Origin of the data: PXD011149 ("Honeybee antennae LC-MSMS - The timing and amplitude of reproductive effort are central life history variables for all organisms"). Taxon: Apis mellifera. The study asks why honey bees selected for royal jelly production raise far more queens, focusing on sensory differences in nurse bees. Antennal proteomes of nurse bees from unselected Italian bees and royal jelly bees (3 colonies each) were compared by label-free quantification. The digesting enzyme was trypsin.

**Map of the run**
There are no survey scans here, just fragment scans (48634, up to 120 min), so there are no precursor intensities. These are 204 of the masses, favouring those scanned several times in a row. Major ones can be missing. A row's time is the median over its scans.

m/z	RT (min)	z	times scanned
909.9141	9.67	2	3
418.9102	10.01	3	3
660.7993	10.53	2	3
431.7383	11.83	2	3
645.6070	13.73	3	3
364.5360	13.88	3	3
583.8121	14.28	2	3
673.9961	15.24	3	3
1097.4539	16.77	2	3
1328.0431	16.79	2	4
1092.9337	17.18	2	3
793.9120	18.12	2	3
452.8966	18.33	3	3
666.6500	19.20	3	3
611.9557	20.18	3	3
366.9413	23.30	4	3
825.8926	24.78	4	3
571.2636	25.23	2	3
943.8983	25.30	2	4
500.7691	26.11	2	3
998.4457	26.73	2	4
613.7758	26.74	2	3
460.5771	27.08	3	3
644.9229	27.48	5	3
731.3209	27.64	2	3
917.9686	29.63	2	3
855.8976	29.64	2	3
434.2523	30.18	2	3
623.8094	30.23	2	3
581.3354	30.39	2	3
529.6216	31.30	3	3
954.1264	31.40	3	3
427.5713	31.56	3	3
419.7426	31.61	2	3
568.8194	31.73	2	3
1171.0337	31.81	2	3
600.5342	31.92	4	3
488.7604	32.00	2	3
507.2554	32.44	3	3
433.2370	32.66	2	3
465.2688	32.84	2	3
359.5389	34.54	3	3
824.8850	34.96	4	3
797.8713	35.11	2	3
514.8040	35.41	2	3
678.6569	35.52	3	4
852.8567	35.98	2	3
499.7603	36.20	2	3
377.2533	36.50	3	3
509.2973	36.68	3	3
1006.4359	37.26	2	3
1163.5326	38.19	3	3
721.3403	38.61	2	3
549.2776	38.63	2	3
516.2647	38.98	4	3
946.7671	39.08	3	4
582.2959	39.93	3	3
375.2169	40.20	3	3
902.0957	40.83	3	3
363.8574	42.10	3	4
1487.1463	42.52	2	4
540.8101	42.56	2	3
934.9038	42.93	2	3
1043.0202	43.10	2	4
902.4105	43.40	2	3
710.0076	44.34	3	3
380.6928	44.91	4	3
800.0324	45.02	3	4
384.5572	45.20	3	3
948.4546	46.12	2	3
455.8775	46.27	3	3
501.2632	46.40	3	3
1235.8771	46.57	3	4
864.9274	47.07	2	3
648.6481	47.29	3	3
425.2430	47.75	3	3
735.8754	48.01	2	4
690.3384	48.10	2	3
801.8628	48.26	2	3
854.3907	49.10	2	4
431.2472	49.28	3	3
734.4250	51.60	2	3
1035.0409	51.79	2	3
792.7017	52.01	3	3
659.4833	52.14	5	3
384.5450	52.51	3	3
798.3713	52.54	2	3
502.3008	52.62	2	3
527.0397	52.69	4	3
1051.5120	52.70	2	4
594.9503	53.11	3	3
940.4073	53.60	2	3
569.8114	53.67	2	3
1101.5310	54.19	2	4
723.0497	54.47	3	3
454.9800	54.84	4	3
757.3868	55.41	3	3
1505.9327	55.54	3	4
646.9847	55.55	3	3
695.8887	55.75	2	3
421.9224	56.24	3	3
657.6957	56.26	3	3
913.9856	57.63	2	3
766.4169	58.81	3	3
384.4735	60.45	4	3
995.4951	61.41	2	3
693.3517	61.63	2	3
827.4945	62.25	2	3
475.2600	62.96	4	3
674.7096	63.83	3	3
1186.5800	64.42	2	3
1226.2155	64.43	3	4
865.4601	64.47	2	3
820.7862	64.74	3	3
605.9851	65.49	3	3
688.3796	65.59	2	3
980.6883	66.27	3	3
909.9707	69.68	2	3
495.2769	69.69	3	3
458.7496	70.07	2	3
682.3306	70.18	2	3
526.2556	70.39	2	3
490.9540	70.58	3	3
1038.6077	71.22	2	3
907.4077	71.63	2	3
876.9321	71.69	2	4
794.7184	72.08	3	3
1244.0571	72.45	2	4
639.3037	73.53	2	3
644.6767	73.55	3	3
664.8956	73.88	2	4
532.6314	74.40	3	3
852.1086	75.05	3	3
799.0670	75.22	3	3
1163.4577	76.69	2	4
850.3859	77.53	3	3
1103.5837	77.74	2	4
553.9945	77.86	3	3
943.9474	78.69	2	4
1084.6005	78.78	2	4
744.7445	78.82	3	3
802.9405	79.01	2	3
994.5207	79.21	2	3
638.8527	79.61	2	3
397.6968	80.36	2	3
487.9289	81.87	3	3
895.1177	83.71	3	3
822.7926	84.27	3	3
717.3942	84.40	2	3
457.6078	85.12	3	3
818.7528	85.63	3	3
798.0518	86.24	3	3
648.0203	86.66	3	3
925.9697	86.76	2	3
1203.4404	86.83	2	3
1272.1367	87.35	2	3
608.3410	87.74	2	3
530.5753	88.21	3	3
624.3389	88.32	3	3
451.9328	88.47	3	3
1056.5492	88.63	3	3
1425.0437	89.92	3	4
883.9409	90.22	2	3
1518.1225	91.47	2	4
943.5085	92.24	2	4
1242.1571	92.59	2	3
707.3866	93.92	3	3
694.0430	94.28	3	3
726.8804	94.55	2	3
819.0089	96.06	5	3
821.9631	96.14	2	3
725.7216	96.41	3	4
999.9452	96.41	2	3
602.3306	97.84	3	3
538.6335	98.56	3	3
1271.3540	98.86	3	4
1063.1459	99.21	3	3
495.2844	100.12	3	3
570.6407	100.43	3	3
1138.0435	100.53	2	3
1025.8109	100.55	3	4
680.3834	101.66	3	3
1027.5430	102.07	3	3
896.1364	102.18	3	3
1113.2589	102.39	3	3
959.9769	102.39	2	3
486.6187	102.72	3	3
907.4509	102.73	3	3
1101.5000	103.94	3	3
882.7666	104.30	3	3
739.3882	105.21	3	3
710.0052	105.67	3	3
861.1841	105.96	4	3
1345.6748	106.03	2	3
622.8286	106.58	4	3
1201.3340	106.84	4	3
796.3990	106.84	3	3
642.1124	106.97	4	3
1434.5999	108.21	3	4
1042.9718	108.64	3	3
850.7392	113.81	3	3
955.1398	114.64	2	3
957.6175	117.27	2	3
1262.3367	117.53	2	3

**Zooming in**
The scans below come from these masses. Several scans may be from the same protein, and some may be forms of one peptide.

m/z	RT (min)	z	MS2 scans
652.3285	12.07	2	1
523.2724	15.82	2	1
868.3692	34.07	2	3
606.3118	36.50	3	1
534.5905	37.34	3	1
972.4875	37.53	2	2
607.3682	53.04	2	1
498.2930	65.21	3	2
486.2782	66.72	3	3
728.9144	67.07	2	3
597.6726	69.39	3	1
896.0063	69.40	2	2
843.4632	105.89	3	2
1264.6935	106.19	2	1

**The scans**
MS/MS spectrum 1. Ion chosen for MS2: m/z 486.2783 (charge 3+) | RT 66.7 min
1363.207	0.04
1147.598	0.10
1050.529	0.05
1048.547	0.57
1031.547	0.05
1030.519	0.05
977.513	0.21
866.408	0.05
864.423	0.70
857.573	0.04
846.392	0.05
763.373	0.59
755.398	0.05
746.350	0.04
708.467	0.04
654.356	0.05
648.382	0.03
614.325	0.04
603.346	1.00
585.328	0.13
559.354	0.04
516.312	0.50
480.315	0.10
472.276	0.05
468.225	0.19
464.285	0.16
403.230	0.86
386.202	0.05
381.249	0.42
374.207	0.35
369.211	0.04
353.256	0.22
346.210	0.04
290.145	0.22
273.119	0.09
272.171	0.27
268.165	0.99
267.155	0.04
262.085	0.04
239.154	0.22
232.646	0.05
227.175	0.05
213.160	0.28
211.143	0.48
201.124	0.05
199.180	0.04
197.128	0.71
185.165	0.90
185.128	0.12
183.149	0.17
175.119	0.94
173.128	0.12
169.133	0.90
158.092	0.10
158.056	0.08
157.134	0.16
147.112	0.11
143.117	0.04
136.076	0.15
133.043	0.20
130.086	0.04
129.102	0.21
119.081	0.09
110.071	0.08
Assignment: IVPVAITC[+57.0215]SLLDR [99%]
Protein: UMP-CMP kinase (LOC100578311, A0A7M7GQQ6)
Peak identities: y5 (603.346), internal-PVA (268.165), y1 (175.119), internal-VP-CO (169.133), a2 (185.165), y3 (403.230), internal-VP (197.128), y7 (864.423), y6 (763.373), y9 (1048.547), y4 (516.312), internal-PVAI (381.249), b2 (213.160), y2 (290.145), y8 (977.513), Imm-C(cam) (133.043), internal-AI-CO (157.134), y5-H2O (585.328), internal-SL-CO (173.128), internal-AI (185.128), b5 (480.315), y10 (1147.598), y1-NH3 (158.092), y2-NH3 (273.119), y3-NH3 (386.202), y9-H2O (1030.519), internal-LL (227.175), internal-SL (201.124), internal-TC[+57.0215] (262.085), y11-NH3²⁺ (614.325), y6-NH3 (746.350), internal-LL-CO (199.180)

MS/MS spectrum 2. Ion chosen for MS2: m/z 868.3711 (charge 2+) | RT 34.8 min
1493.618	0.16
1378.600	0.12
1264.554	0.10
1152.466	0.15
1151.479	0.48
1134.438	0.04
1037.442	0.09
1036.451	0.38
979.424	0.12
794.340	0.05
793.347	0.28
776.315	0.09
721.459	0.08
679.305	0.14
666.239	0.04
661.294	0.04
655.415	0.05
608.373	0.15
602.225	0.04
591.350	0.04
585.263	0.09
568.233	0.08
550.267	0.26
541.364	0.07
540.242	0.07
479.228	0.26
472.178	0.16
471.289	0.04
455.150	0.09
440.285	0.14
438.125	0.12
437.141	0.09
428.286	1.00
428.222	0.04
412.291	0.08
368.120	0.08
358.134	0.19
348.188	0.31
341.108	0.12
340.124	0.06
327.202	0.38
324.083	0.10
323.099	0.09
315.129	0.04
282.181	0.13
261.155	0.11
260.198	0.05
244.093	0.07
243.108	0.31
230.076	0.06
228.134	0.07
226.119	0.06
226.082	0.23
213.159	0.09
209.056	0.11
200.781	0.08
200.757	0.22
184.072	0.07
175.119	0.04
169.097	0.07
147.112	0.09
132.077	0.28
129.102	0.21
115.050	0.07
Assignment: NQDNIDGWNEAMSNK [99%]
Protein: UMP-CMP kinase (LOC100578311, A0A7M7GQQ6)
Peak identities: y10 (1151.479), y9 (1036.451), b2 (243.108), y3 (348.188), y7 (793.347), y4 (479.228), y5 (550.267), b2-NH3 (226.082), y1-H2O (129.102), b3 (358.134), b4 (472.178), y13 (1493.618), y6 (679.305), y8 (979.424), b3-NH3 (341.108), y12 (1378.600), y2 (261.155), y11 (1264.554), b5 (585.263), y7-NH3 (776.315), y1 (147.112), b4-NH3 (455.150), b5-NH3 (568.233), internal-QD (244.093), internal-NI (228.134), b3-H2O (340.124), internal-DN (230.076), y10-NH3 (1134.438), internal-NEA (315.129), y6-H2O (661.294)

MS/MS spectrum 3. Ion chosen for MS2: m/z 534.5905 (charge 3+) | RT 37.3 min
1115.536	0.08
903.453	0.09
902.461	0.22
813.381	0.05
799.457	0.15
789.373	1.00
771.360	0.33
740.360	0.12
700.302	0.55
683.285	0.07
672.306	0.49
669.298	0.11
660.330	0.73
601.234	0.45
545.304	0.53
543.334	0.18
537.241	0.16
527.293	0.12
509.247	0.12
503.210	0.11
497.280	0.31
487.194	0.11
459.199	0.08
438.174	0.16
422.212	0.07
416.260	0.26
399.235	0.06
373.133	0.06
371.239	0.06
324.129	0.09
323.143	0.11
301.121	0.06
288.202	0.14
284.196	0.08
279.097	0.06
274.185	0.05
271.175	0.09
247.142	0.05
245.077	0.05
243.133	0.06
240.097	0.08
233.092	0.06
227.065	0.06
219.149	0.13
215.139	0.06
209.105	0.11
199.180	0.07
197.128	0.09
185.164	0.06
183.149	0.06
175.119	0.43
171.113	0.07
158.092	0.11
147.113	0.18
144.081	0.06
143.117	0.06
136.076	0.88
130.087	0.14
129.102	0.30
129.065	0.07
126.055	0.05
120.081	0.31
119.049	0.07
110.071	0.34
Assignment: YDAHNVLEDEQLR [99%]
Protein: Glutaredoxin-related protein 5, mitochondrial (552835, A0A7M7R8W5)
Peak identities: y6 (789.373), Imm-Y (136.076), y5 (660.330), b6 (700.302), y4 (545.304), a6 (672.306), b5 (601.234), y1 (175.119), Imm-H (110.071), y6-H2O (771.360), y3 (416.260), y7 (902.461), internal-DAHN (438.174), y2 (288.202), y4-H2O (527.293), internal-AHN (323.143), y1-NH3 (158.092), internal-AH (209.105), b4 (487.194), y2-NH3 (271.175), internal-DAH (324.129), a4 (459.199), internal-AHNV (422.212), y3-NH3 (399.235), b2 (279.097), internal-LE-CO (215.139), internal-DEQ (373.133), b5²⁺ (301.121), internal-ED-H2O (227.065), internal-LE (243.133), internal-ED (245.077), b7 (813.381)

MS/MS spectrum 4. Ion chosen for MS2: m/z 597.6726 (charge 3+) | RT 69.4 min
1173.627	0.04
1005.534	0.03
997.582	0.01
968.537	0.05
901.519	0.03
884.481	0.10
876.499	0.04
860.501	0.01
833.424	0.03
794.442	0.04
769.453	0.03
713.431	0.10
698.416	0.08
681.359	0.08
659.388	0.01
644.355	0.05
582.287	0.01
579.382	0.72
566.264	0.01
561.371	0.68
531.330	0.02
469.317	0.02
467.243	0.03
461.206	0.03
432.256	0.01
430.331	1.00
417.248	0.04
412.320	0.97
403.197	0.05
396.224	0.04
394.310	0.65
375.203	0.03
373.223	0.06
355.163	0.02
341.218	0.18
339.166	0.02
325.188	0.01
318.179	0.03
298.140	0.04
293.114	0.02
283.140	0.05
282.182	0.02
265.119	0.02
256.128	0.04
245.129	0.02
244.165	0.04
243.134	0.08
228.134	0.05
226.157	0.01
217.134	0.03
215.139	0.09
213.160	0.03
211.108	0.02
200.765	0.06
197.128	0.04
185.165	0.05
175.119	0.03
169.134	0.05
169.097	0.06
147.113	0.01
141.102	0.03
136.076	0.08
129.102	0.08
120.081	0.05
Assignment: IVADPANLIDAPAIVGNK [90%]
Protein: Dolichyl-diphosphooligosaccharide--protein glycosyltransferase 48 kDa subunit (552051, A0A7M7IM62)
Peak identities: y9 (884.481), b7 (681.359), y7 (698.416), y1-H2O (129.102), a2 (185.165), b12-NH3 (1173.627), y4 (417.248), b8 (794.442), b2 (213.160), b10-NH3 (1005.534), y3 (318.179), y8 (769.453), y1 (147.113), y10 (997.582)
Likely interfering peptide: IEINFPAEYPFKPPK/3 at m/z 597.32, with b2 (243.134), y2 (244.165), y3 (341.218), y4 (469.317), y6 (713.431), y7 (876.499)

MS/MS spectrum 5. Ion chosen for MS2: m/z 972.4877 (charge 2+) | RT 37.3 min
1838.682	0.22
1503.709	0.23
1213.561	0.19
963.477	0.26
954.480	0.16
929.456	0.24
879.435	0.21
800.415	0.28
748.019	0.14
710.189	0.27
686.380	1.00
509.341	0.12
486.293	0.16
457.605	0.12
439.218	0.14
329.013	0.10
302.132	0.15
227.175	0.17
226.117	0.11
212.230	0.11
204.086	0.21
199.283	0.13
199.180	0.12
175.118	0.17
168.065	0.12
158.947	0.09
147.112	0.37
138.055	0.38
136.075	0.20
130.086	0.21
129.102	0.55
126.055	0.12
Assignment: LLTASSSAYSYNPQNSIK [90%]
Protein: Dolichyl-diphosphooligosaccharide--protein glycosyltransferase 48 kDa subunit (552051, A0A7M7IM62)
Peak identities: y6 (686.380), y1-H2O (129.102), y1 (147.112), y7 (800.415), y8 (963.477), y1-NH3 (130.086), Imm-Y (136.075), y10 (1213.561), b2 (227.175), b5 (486.293), a2 (199.180), internal-PQ (226.117)

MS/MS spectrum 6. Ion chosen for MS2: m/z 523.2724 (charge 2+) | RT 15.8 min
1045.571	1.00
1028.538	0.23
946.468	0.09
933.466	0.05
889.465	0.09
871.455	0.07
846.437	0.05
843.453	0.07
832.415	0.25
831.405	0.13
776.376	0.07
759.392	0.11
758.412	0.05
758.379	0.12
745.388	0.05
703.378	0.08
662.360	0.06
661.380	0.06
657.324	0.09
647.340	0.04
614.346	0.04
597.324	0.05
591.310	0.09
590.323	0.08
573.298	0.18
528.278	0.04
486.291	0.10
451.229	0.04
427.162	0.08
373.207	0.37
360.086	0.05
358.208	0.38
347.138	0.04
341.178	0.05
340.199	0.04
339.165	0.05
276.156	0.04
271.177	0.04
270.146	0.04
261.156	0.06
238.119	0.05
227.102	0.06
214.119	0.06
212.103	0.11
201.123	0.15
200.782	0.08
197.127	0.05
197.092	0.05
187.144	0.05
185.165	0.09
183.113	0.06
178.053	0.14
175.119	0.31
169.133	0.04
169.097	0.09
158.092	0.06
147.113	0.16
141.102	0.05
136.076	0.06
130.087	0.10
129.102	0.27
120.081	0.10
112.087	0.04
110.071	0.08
Assignment: VNSMQLPEK [99%]
Protein: UMP-CMP kinase (LOC100578311, A0A7M7GQQ6)
Peak identities: y3 (373.207), y1-H2O (129.102), y7 (832.415), y1 (147.113), y1-NH3 (130.087), y4 (486.291), y8 (946.468), b2 (214.119), y6 (745.388), y5-NH3 (597.324), b2-NH3 (197.092), y5 (614.346), y2 (276.156)

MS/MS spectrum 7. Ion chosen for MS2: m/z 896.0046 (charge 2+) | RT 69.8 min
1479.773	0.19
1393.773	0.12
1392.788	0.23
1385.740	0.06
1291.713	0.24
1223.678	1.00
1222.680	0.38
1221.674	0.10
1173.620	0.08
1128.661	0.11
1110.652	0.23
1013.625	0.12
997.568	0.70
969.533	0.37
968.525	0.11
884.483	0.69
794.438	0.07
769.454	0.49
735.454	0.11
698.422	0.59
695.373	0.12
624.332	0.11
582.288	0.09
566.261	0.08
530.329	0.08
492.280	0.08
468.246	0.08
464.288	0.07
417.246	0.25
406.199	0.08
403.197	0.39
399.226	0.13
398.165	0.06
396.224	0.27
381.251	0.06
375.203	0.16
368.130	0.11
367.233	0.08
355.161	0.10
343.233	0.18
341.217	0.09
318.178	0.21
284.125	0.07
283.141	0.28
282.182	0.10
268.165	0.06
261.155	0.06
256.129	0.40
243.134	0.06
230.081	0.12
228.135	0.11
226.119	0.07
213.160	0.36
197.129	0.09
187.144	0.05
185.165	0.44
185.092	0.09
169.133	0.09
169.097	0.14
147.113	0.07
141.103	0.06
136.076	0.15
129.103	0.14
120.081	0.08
Same neutral mass as scan 4, in a different charge state and at about the same time. Recurring here: that scan's b8, y1, y3, y4, y7, y8, y9 and y10.
Assignment: IVADPANLIDAPAIVGNK [99%]
Protein: Dolichyl-diphosphooligosaccharide--protein glycosyltransferase 48 kDa subunit (552051, A0A7M7IM62)
Peak identities: y10 (997.568), y9 (884.483), y7 (698.422), y8 (769.454), a2 (185.165), b2 (213.160), internal-PAN (283.141), internal-PANL (396.224), y4 (417.246), y14 (1392.788), y11 (1110.652), y3 (318.178), y1-H2O (129.103), b4 (399.226), internal-PANLID (624.332), internal-PAI (282.182), internal-ADPA (355.161), internal-NLI (341.217), y5 (530.329), b12-NH3 (1173.620), b8 (794.438), y1 (147.113), internal-ADP (284.125), internal-DPAN (398.165), internal-PAIV (381.251), y2 (261.155)

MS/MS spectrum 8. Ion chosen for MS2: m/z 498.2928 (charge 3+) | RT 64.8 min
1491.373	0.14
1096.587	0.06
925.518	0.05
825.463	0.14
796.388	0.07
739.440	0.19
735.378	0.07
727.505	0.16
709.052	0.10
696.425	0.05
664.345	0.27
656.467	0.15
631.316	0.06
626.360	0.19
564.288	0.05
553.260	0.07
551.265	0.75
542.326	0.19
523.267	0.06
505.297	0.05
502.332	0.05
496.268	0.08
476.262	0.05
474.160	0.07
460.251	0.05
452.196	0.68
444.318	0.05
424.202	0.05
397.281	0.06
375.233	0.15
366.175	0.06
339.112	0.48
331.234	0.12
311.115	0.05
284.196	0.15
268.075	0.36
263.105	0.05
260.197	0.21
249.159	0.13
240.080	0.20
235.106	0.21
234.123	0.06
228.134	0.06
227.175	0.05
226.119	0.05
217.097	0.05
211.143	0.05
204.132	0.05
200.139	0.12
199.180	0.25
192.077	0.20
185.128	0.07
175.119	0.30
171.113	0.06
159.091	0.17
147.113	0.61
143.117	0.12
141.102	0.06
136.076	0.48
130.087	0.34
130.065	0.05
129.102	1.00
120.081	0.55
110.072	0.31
Assignment: ILGIGNWIEPPKR [90%]
Protein: Chromatin-remodeling complex ATPase chain Iswi (412742, A0A7M7GXG6)
Peak identities: y1 (175.119), a2 (199.180), y5 (626.360), y6 (739.440), Imm-W (159.091), b3 (284.196), y4²⁺ (249.159), y9 (1096.587), b4 (397.281), y7 (925.518), b2 (227.175)

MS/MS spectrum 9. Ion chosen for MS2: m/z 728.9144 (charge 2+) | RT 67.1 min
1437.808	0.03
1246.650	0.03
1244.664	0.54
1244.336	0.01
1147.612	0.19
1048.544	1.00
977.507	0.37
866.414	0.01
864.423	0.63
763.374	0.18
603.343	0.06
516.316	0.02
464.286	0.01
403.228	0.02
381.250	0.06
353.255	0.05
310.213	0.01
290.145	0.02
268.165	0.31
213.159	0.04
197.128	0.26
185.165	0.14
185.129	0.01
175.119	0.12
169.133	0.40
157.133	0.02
The same neutral mass as scan 1, in a different charge state and at about the same time. Shared peaks include that scan's y3, y4, y5, y6, y7, y8, y9 and y10.
Assignment: IVPVAITC[+57.0215]SLLDR [99%]
Protein: UMP-CMP kinase (LOC100578311, A0A7M7GQQ6)
Peak identities: y9 (1048.544), y7 (864.423), y11 (1244.664), internal-VP-CO (169.133), y8 (977.507), internal-PVA (268.165), internal-VP (197.128), y10 (1147.612), y6 (763.374), a2 (185.165), y1 (175.119), y5 (603.343), internal-PVAI (381.250), b2 (213.159), y3 (403.228), y2 (290.145), internal-AI-CO (157.133), y4 (516.316), b3 (310.213), internal-AI (185.129)

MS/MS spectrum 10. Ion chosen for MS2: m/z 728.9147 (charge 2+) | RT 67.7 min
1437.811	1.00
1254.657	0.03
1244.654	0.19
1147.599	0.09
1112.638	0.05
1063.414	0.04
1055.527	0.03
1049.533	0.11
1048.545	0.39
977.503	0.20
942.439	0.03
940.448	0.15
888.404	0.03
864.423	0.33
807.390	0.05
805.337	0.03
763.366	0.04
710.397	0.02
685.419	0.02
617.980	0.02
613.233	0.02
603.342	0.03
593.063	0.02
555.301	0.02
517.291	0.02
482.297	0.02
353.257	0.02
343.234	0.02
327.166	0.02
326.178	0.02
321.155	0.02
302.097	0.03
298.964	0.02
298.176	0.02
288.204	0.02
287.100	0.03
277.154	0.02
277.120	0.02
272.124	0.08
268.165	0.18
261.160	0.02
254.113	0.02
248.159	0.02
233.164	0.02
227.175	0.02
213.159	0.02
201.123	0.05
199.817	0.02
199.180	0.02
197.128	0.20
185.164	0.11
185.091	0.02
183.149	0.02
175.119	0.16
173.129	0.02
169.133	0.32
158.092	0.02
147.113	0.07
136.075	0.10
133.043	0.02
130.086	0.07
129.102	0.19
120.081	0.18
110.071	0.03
Same precursor as scan 9. Shared peaks include scan 9's y1, y5, y6, y7, y8, y9, y10 and y11.
Assignment: IVPVAITC[+57.0215]SLLDR [99%]
Protein: UMP-CMP kinase (LOC100578311, A0A7M7GQQ6)
Peak identities: y9 (1048.545), y7 (864.423), y8 (977.503), y11 (1244.654), internal-PVA (268.165), y1 (175.119), a2 (185.164), y10 (1147.599), y6 (763.366), y5 (603.342), b2 (213.159), internal-PVAIT (482.297), y1-NH3 (158.092), Imm-C(cam) (133.043)

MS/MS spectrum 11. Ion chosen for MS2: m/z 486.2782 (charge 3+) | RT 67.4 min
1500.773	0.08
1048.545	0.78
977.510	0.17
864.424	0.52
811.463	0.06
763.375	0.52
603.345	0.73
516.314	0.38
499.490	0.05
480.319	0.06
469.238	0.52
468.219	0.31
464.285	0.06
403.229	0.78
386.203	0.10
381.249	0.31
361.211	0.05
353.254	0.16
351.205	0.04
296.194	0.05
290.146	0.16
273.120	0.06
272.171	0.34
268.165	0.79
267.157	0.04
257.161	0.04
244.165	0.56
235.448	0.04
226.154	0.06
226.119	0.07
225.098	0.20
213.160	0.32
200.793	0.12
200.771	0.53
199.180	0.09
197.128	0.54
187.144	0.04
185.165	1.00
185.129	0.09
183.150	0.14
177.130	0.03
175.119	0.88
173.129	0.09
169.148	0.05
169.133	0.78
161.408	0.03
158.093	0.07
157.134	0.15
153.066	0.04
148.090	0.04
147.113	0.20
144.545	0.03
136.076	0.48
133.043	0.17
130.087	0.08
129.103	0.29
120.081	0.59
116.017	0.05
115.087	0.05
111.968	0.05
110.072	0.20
The same precursor as scan 1. The peaks in common include that scan's y2, y3, y4, y5, y6, y7, y8 and y9.
Assignment: IVPVAITC[+57.0215]SLLDR [99%]
Protein: UMP-CMP kinase (LOC100578311, A0A7M7GQQ6)
Peak identities: a2 (185.165), y1 (175.119), internal-PVA (268.165), y3 (403.229), internal-VP-CO (169.133), y9 (1048.545), y5 (603.345), internal-VP (197.128), y6 (763.375), y7 (864.424), y4 (516.314), b2 (213.160), internal-PVAI (381.249), y8 (977.510), Imm-C(cam) (133.043), y2 (290.146), internal-AI-CO (157.134), y3-NH3 (386.203), internal-AI (185.129), y1-NH3 (158.093), b5 (480.319), y2-NH3 (273.120)

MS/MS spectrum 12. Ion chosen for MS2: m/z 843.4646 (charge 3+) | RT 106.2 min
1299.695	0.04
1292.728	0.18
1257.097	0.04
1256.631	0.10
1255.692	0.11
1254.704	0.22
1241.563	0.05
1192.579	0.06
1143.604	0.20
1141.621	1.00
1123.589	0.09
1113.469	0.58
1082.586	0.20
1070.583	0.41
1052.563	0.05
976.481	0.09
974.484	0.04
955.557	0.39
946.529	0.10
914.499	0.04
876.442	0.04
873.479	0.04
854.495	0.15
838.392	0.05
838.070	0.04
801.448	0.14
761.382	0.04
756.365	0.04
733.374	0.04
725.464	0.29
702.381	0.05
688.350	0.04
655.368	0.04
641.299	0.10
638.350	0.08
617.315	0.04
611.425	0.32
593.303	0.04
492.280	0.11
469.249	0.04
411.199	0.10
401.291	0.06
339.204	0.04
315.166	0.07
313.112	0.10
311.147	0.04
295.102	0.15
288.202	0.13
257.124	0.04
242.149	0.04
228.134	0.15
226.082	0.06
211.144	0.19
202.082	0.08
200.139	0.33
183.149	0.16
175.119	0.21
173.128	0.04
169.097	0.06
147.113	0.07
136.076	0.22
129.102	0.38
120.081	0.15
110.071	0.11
Assignment: NINSLLYQGTGLIADTENPLILR [99%]
Protein: Dolichyl-diphosphooligosaccharide--protein glycosyltransferase 48 kDa subunit (552051, A0A7M7IM62)
Peak identities: y10 (1141.621), y9 (1070.583), y8 (955.557), a2 (200.139), y5 (611.425), y6 (725.464), y11 (1254.704), Imm-Y (136.076), y1 (175.119), internal-PL (211.144), internal-PL-CO (183.149), y7 (854.495), b2 (228.134), y2 (288.202), b4-H2O (411.199), internal-NS (202.082), b6-NH3 (638.350), internal-INS (315.166), y3 (401.291), y9-H2O (1052.563), b6 (655.368)

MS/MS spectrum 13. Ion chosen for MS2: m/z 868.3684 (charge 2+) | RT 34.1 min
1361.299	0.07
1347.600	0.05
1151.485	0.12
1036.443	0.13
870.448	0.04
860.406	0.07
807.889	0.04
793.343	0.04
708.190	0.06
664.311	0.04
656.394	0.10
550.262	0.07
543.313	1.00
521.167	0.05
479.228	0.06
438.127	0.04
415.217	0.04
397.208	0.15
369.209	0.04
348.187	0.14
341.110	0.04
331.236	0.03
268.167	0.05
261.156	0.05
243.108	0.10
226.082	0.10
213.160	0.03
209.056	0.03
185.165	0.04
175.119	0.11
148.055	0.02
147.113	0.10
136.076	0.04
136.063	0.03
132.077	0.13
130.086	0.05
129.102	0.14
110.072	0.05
Same precursor as scan 2. Recurring here: scan 2's y1, y2, y3, y4, y5, y7, y9 and y10.
Assignment: NQDNIDGWNEAMSNK [99%]
Protein: UMP-CMP kinase (LOC100578311, A0A7M7GQQ6)
Peak identities: y1-H2O (129.102), y3 (348.187), y9 (1036.443), y10 (1151.485), b2 (243.108), b2-NH3 (226.082), y1 (147.113), y5 (550.262), y4 (479.228), y1-NH3 (130.086), y2 (261.156), b3-NH3 (341.110), y7 (793.343)

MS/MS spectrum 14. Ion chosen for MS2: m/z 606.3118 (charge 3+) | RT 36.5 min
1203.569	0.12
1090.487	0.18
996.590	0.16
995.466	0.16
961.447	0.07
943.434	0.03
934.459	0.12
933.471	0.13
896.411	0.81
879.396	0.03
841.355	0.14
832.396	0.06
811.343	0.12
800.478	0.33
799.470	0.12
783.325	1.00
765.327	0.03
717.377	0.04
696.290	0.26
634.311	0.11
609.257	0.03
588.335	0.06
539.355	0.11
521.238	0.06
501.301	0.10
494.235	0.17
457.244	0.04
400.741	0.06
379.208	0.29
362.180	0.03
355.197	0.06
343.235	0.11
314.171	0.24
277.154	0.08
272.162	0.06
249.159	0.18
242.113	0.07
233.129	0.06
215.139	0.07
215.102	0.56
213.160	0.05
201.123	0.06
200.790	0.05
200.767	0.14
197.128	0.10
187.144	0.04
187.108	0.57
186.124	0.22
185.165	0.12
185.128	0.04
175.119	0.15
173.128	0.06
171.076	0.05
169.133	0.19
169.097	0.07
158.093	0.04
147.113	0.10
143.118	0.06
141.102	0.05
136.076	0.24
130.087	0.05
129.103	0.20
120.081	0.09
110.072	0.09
Assignment: AGITSALLEEDESPEKK [90%]
Protein: Glutaredoxin-related protein 5, mitochondrial (552835, A0A7M7R8W5)
Peak identities: y1-H2O (129.103), y9 (1090.487), y10 (1203.569), y4 (501.301), y1 (147.113), y8 (961.447), y5 (588.335), y7 (832.396), y1-NH3 (130.087), y6 (717.377), y8-H2O (943.434)
Likely interfering peptide: DVVLSSDDFGR/2 at m/z 605.29, with y1 (175.119), b2 (215.102), b3 (314.171), y3 (379.208), y4 (494.235), y5 (609.257), y6 (696.290), y7 (783.325), y8 (896.411)

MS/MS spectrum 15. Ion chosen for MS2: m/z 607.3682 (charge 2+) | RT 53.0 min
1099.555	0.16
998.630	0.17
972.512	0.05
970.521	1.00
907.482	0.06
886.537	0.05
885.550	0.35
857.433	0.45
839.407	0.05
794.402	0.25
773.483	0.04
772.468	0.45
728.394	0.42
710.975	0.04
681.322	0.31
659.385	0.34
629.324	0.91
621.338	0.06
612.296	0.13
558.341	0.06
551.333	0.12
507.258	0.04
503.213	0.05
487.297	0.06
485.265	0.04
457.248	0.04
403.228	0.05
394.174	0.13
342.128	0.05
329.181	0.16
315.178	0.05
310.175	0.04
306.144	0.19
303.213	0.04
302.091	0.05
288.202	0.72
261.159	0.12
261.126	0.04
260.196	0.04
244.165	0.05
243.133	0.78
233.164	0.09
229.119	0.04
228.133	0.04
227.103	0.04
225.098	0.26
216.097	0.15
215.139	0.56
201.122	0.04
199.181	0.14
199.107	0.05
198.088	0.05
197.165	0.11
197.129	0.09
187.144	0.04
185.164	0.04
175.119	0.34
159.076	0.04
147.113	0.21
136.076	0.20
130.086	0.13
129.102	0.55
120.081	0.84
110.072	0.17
Assignment: NTLLITALQAR [99%]
Protein: Dolichyl-diphosphooligosaccharide--protein glycosyltransferase 48 kDa subunit (552051, A0A7M7IM62)
Peak identities: y7 (772.468), y8 (885.550), y1 (175.119), y6 (659.385), y9 (998.630), b3 (329.181), b2 (216.097), y4 (487.297), y5 (558.341), b2-H2O (198.088)
Likely interfering peptide: IEIEVPEDLR/2 at m/z 606.83, with b2 (243.133), y2 (288.202), y3 (403.228), y5 (629.324), y6 (728.394), y7 (857.433), y8 (970.521), y9 (1099.555)

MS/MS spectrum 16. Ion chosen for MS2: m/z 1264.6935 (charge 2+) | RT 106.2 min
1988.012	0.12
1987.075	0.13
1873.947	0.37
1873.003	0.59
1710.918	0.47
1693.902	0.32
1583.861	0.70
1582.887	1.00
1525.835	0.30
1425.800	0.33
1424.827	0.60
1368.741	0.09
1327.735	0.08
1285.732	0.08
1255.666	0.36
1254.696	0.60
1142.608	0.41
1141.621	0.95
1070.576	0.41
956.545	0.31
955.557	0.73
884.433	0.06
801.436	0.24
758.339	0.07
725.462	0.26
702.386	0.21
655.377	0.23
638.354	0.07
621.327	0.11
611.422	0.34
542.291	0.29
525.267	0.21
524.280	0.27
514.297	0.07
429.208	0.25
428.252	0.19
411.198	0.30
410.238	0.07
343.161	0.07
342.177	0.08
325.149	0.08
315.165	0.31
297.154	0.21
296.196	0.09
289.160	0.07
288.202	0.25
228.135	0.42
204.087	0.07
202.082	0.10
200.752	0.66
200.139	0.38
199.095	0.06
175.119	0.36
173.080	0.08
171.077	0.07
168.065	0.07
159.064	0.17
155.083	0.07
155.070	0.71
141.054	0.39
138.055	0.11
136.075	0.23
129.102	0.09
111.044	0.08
The same neutral mass as scan 12, at another charge and at about the same time. The peaks in common include that scan's y1, y2, y5, y6, y8, y9, y10 and y11.
Assignment: NINSLLYQGTGLIADTENPLILR [99%]
Protein: Dolichyl-diphosphooligosaccharide--protein glycosyltransferase 48 kDa subunit (552051, A0A7M7IM62)
Peak identities: y15 (1582.887), y10 (1141.621), y8 (955.557), y11 (1254.696), y13 (1424.827), y16 (1710.918), b2 (228.135), y21-NH3²⁺ (1142.608), y9 (1070.576), a2 (200.139), y1 (175.119), p-H2O²⁺ (1255.666), y5 (611.422), y16-NH3 (1693.902), internal-INS (315.165), y14 (1525.835), b4-H2O (411.198), b5 (542.291), b5-H2O (524.280), y6 (725.462), b4 (429.208), y2 (288.202), b6 (655.377), Imm-Y (136.075), internal-INS-H2O (297.154), b5-NH3 (525.267), internal-INSL (428.252), y18 (1987.075), internal-NS (202.082), b3 (342.177), b3-NH3 (325.149), b6-NH3 (638.354), a5 (514.297)

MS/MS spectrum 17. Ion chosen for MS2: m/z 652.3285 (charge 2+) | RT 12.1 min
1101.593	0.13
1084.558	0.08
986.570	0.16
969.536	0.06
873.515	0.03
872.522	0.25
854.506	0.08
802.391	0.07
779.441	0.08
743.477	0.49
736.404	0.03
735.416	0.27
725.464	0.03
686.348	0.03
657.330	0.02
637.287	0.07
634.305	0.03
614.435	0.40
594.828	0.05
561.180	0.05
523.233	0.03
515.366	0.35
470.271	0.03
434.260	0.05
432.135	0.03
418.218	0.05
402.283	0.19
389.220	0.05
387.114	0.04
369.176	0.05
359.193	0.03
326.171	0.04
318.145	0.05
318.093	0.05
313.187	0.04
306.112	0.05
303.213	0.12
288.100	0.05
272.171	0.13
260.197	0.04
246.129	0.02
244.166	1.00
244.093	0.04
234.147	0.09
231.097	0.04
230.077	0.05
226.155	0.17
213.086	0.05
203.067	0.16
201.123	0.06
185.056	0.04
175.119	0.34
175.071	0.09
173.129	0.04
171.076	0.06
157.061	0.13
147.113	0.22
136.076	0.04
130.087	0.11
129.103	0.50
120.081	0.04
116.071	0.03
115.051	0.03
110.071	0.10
Assignment: SDDNEEVLVKR [99%]
Protein: UMP-CMP kinase (LOC100578311, A0A7M7GQQ6)
Peak identities: y6 (743.477), y5 (614.435), y4 (515.366), y1 (175.119), y7 (872.522), y3 (402.283), y8 (986.570), b2 (203.067), y9 (1101.593), y2 (303.213), a2 (175.071), y9-NH3 (1084.558), y7-H2O (854.506), y8-NH3 (969.536), internal-DN (230.077), b3 (318.093), b5 (561.180), b2-H2O (185.056), internal-NE (244.093), y6-H2O (725.464), b4 (432.135)

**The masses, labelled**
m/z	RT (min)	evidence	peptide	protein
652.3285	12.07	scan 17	SDDNEEVLVKR	UMP-CMP kinase (A0A7M7GQQ6)
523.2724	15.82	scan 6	VNSMQLPEK	UMP-CMP kinase (A0A7M7GQQ6)
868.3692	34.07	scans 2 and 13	NQDNIDGWNEAMSNK	UMP-CMP kinase (A0A7M7GQQ6)
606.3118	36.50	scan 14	AGITSALLEEDESPEKK	Glutaredoxin-related protein 5, mitochondrial (A0A7M7R8W5)
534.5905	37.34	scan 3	YDAHNVLEDEQLR	Glutaredoxin-related protein 5, mitochondrial (A0A7M7R8W5)
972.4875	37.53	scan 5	LLTASSSAYSYNPQNSIK	Dolichyl-diphosphooligosaccharide--protein glycosyltransferase 48 kDa subunit (A0A7M7IM62)
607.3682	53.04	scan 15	NTLLITALQAR	Dolichyl-diphosphooligosaccharide--protein glycosyltransferase 48 kDa subunit (A0A7M7IM62)
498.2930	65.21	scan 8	ILGIGNWIEPPKR	Chromatin-remodeling complex ATPase chain Iswi (A0A7M7GXG6)
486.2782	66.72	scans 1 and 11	IVPVAITC[+57.0215]SLLDR	UMP-CMP kinase (A0A7M7GQQ6)
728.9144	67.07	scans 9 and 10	IVPVAITC[+57.0215]SLLDR	UMP-CMP kinase (A0A7M7GQQ6)
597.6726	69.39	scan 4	IVADPANLIDAPAIVGNK	Dolichyl-diphosphooligosaccharide--protein glycosyltransferase 48 kDa subunit (A0A7M7IM62)
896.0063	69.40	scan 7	IVADPANLIDAPAIVGNK	Dolichyl-diphosphooligosaccharide--protein glycosyltransferase 48 kDa subunit (A0A7M7IM62)
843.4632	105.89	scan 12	NINSLLYQGTGLIADTENPLILR	Dolichyl-diphosphooligosaccharide--protein glycosyltransferase 48 kDa subunit (A0A7M7IM62)
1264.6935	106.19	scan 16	NINSLLYQGTGLIADTENPLILR	Dolichyl-diphosphooligosaccharide--protein glycosyltransferase 48 kDa subunit (A0A7M7IM62)

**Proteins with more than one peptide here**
- Scans 1, 2, 6, 9, 10, 11, 13 and 17: 4 peptides of UMP-CMP kinase (LOC100578311, A0A7M7GQQ6). These scans cover residues 79-91, 111-125, 156-166 and 190-198 of its 212 residues.
- Scans 3 and 14: 2 peptides of Glutaredoxin-related protein 5, mitochondrial (552835, A0A7M7R8W5). These scans cover residues 58-70 and 114-130 of its 133 residues.
- Scans 4, 5, 7, 12, 15 and 16: 4 peptides of Dolichyl-diphosphooligosaccharide--protein glycosyltransferase 48 kDa subunit (552051, A0A7M7IM62). These scans cover residues 149-207 and 216-226 of its 434 residues.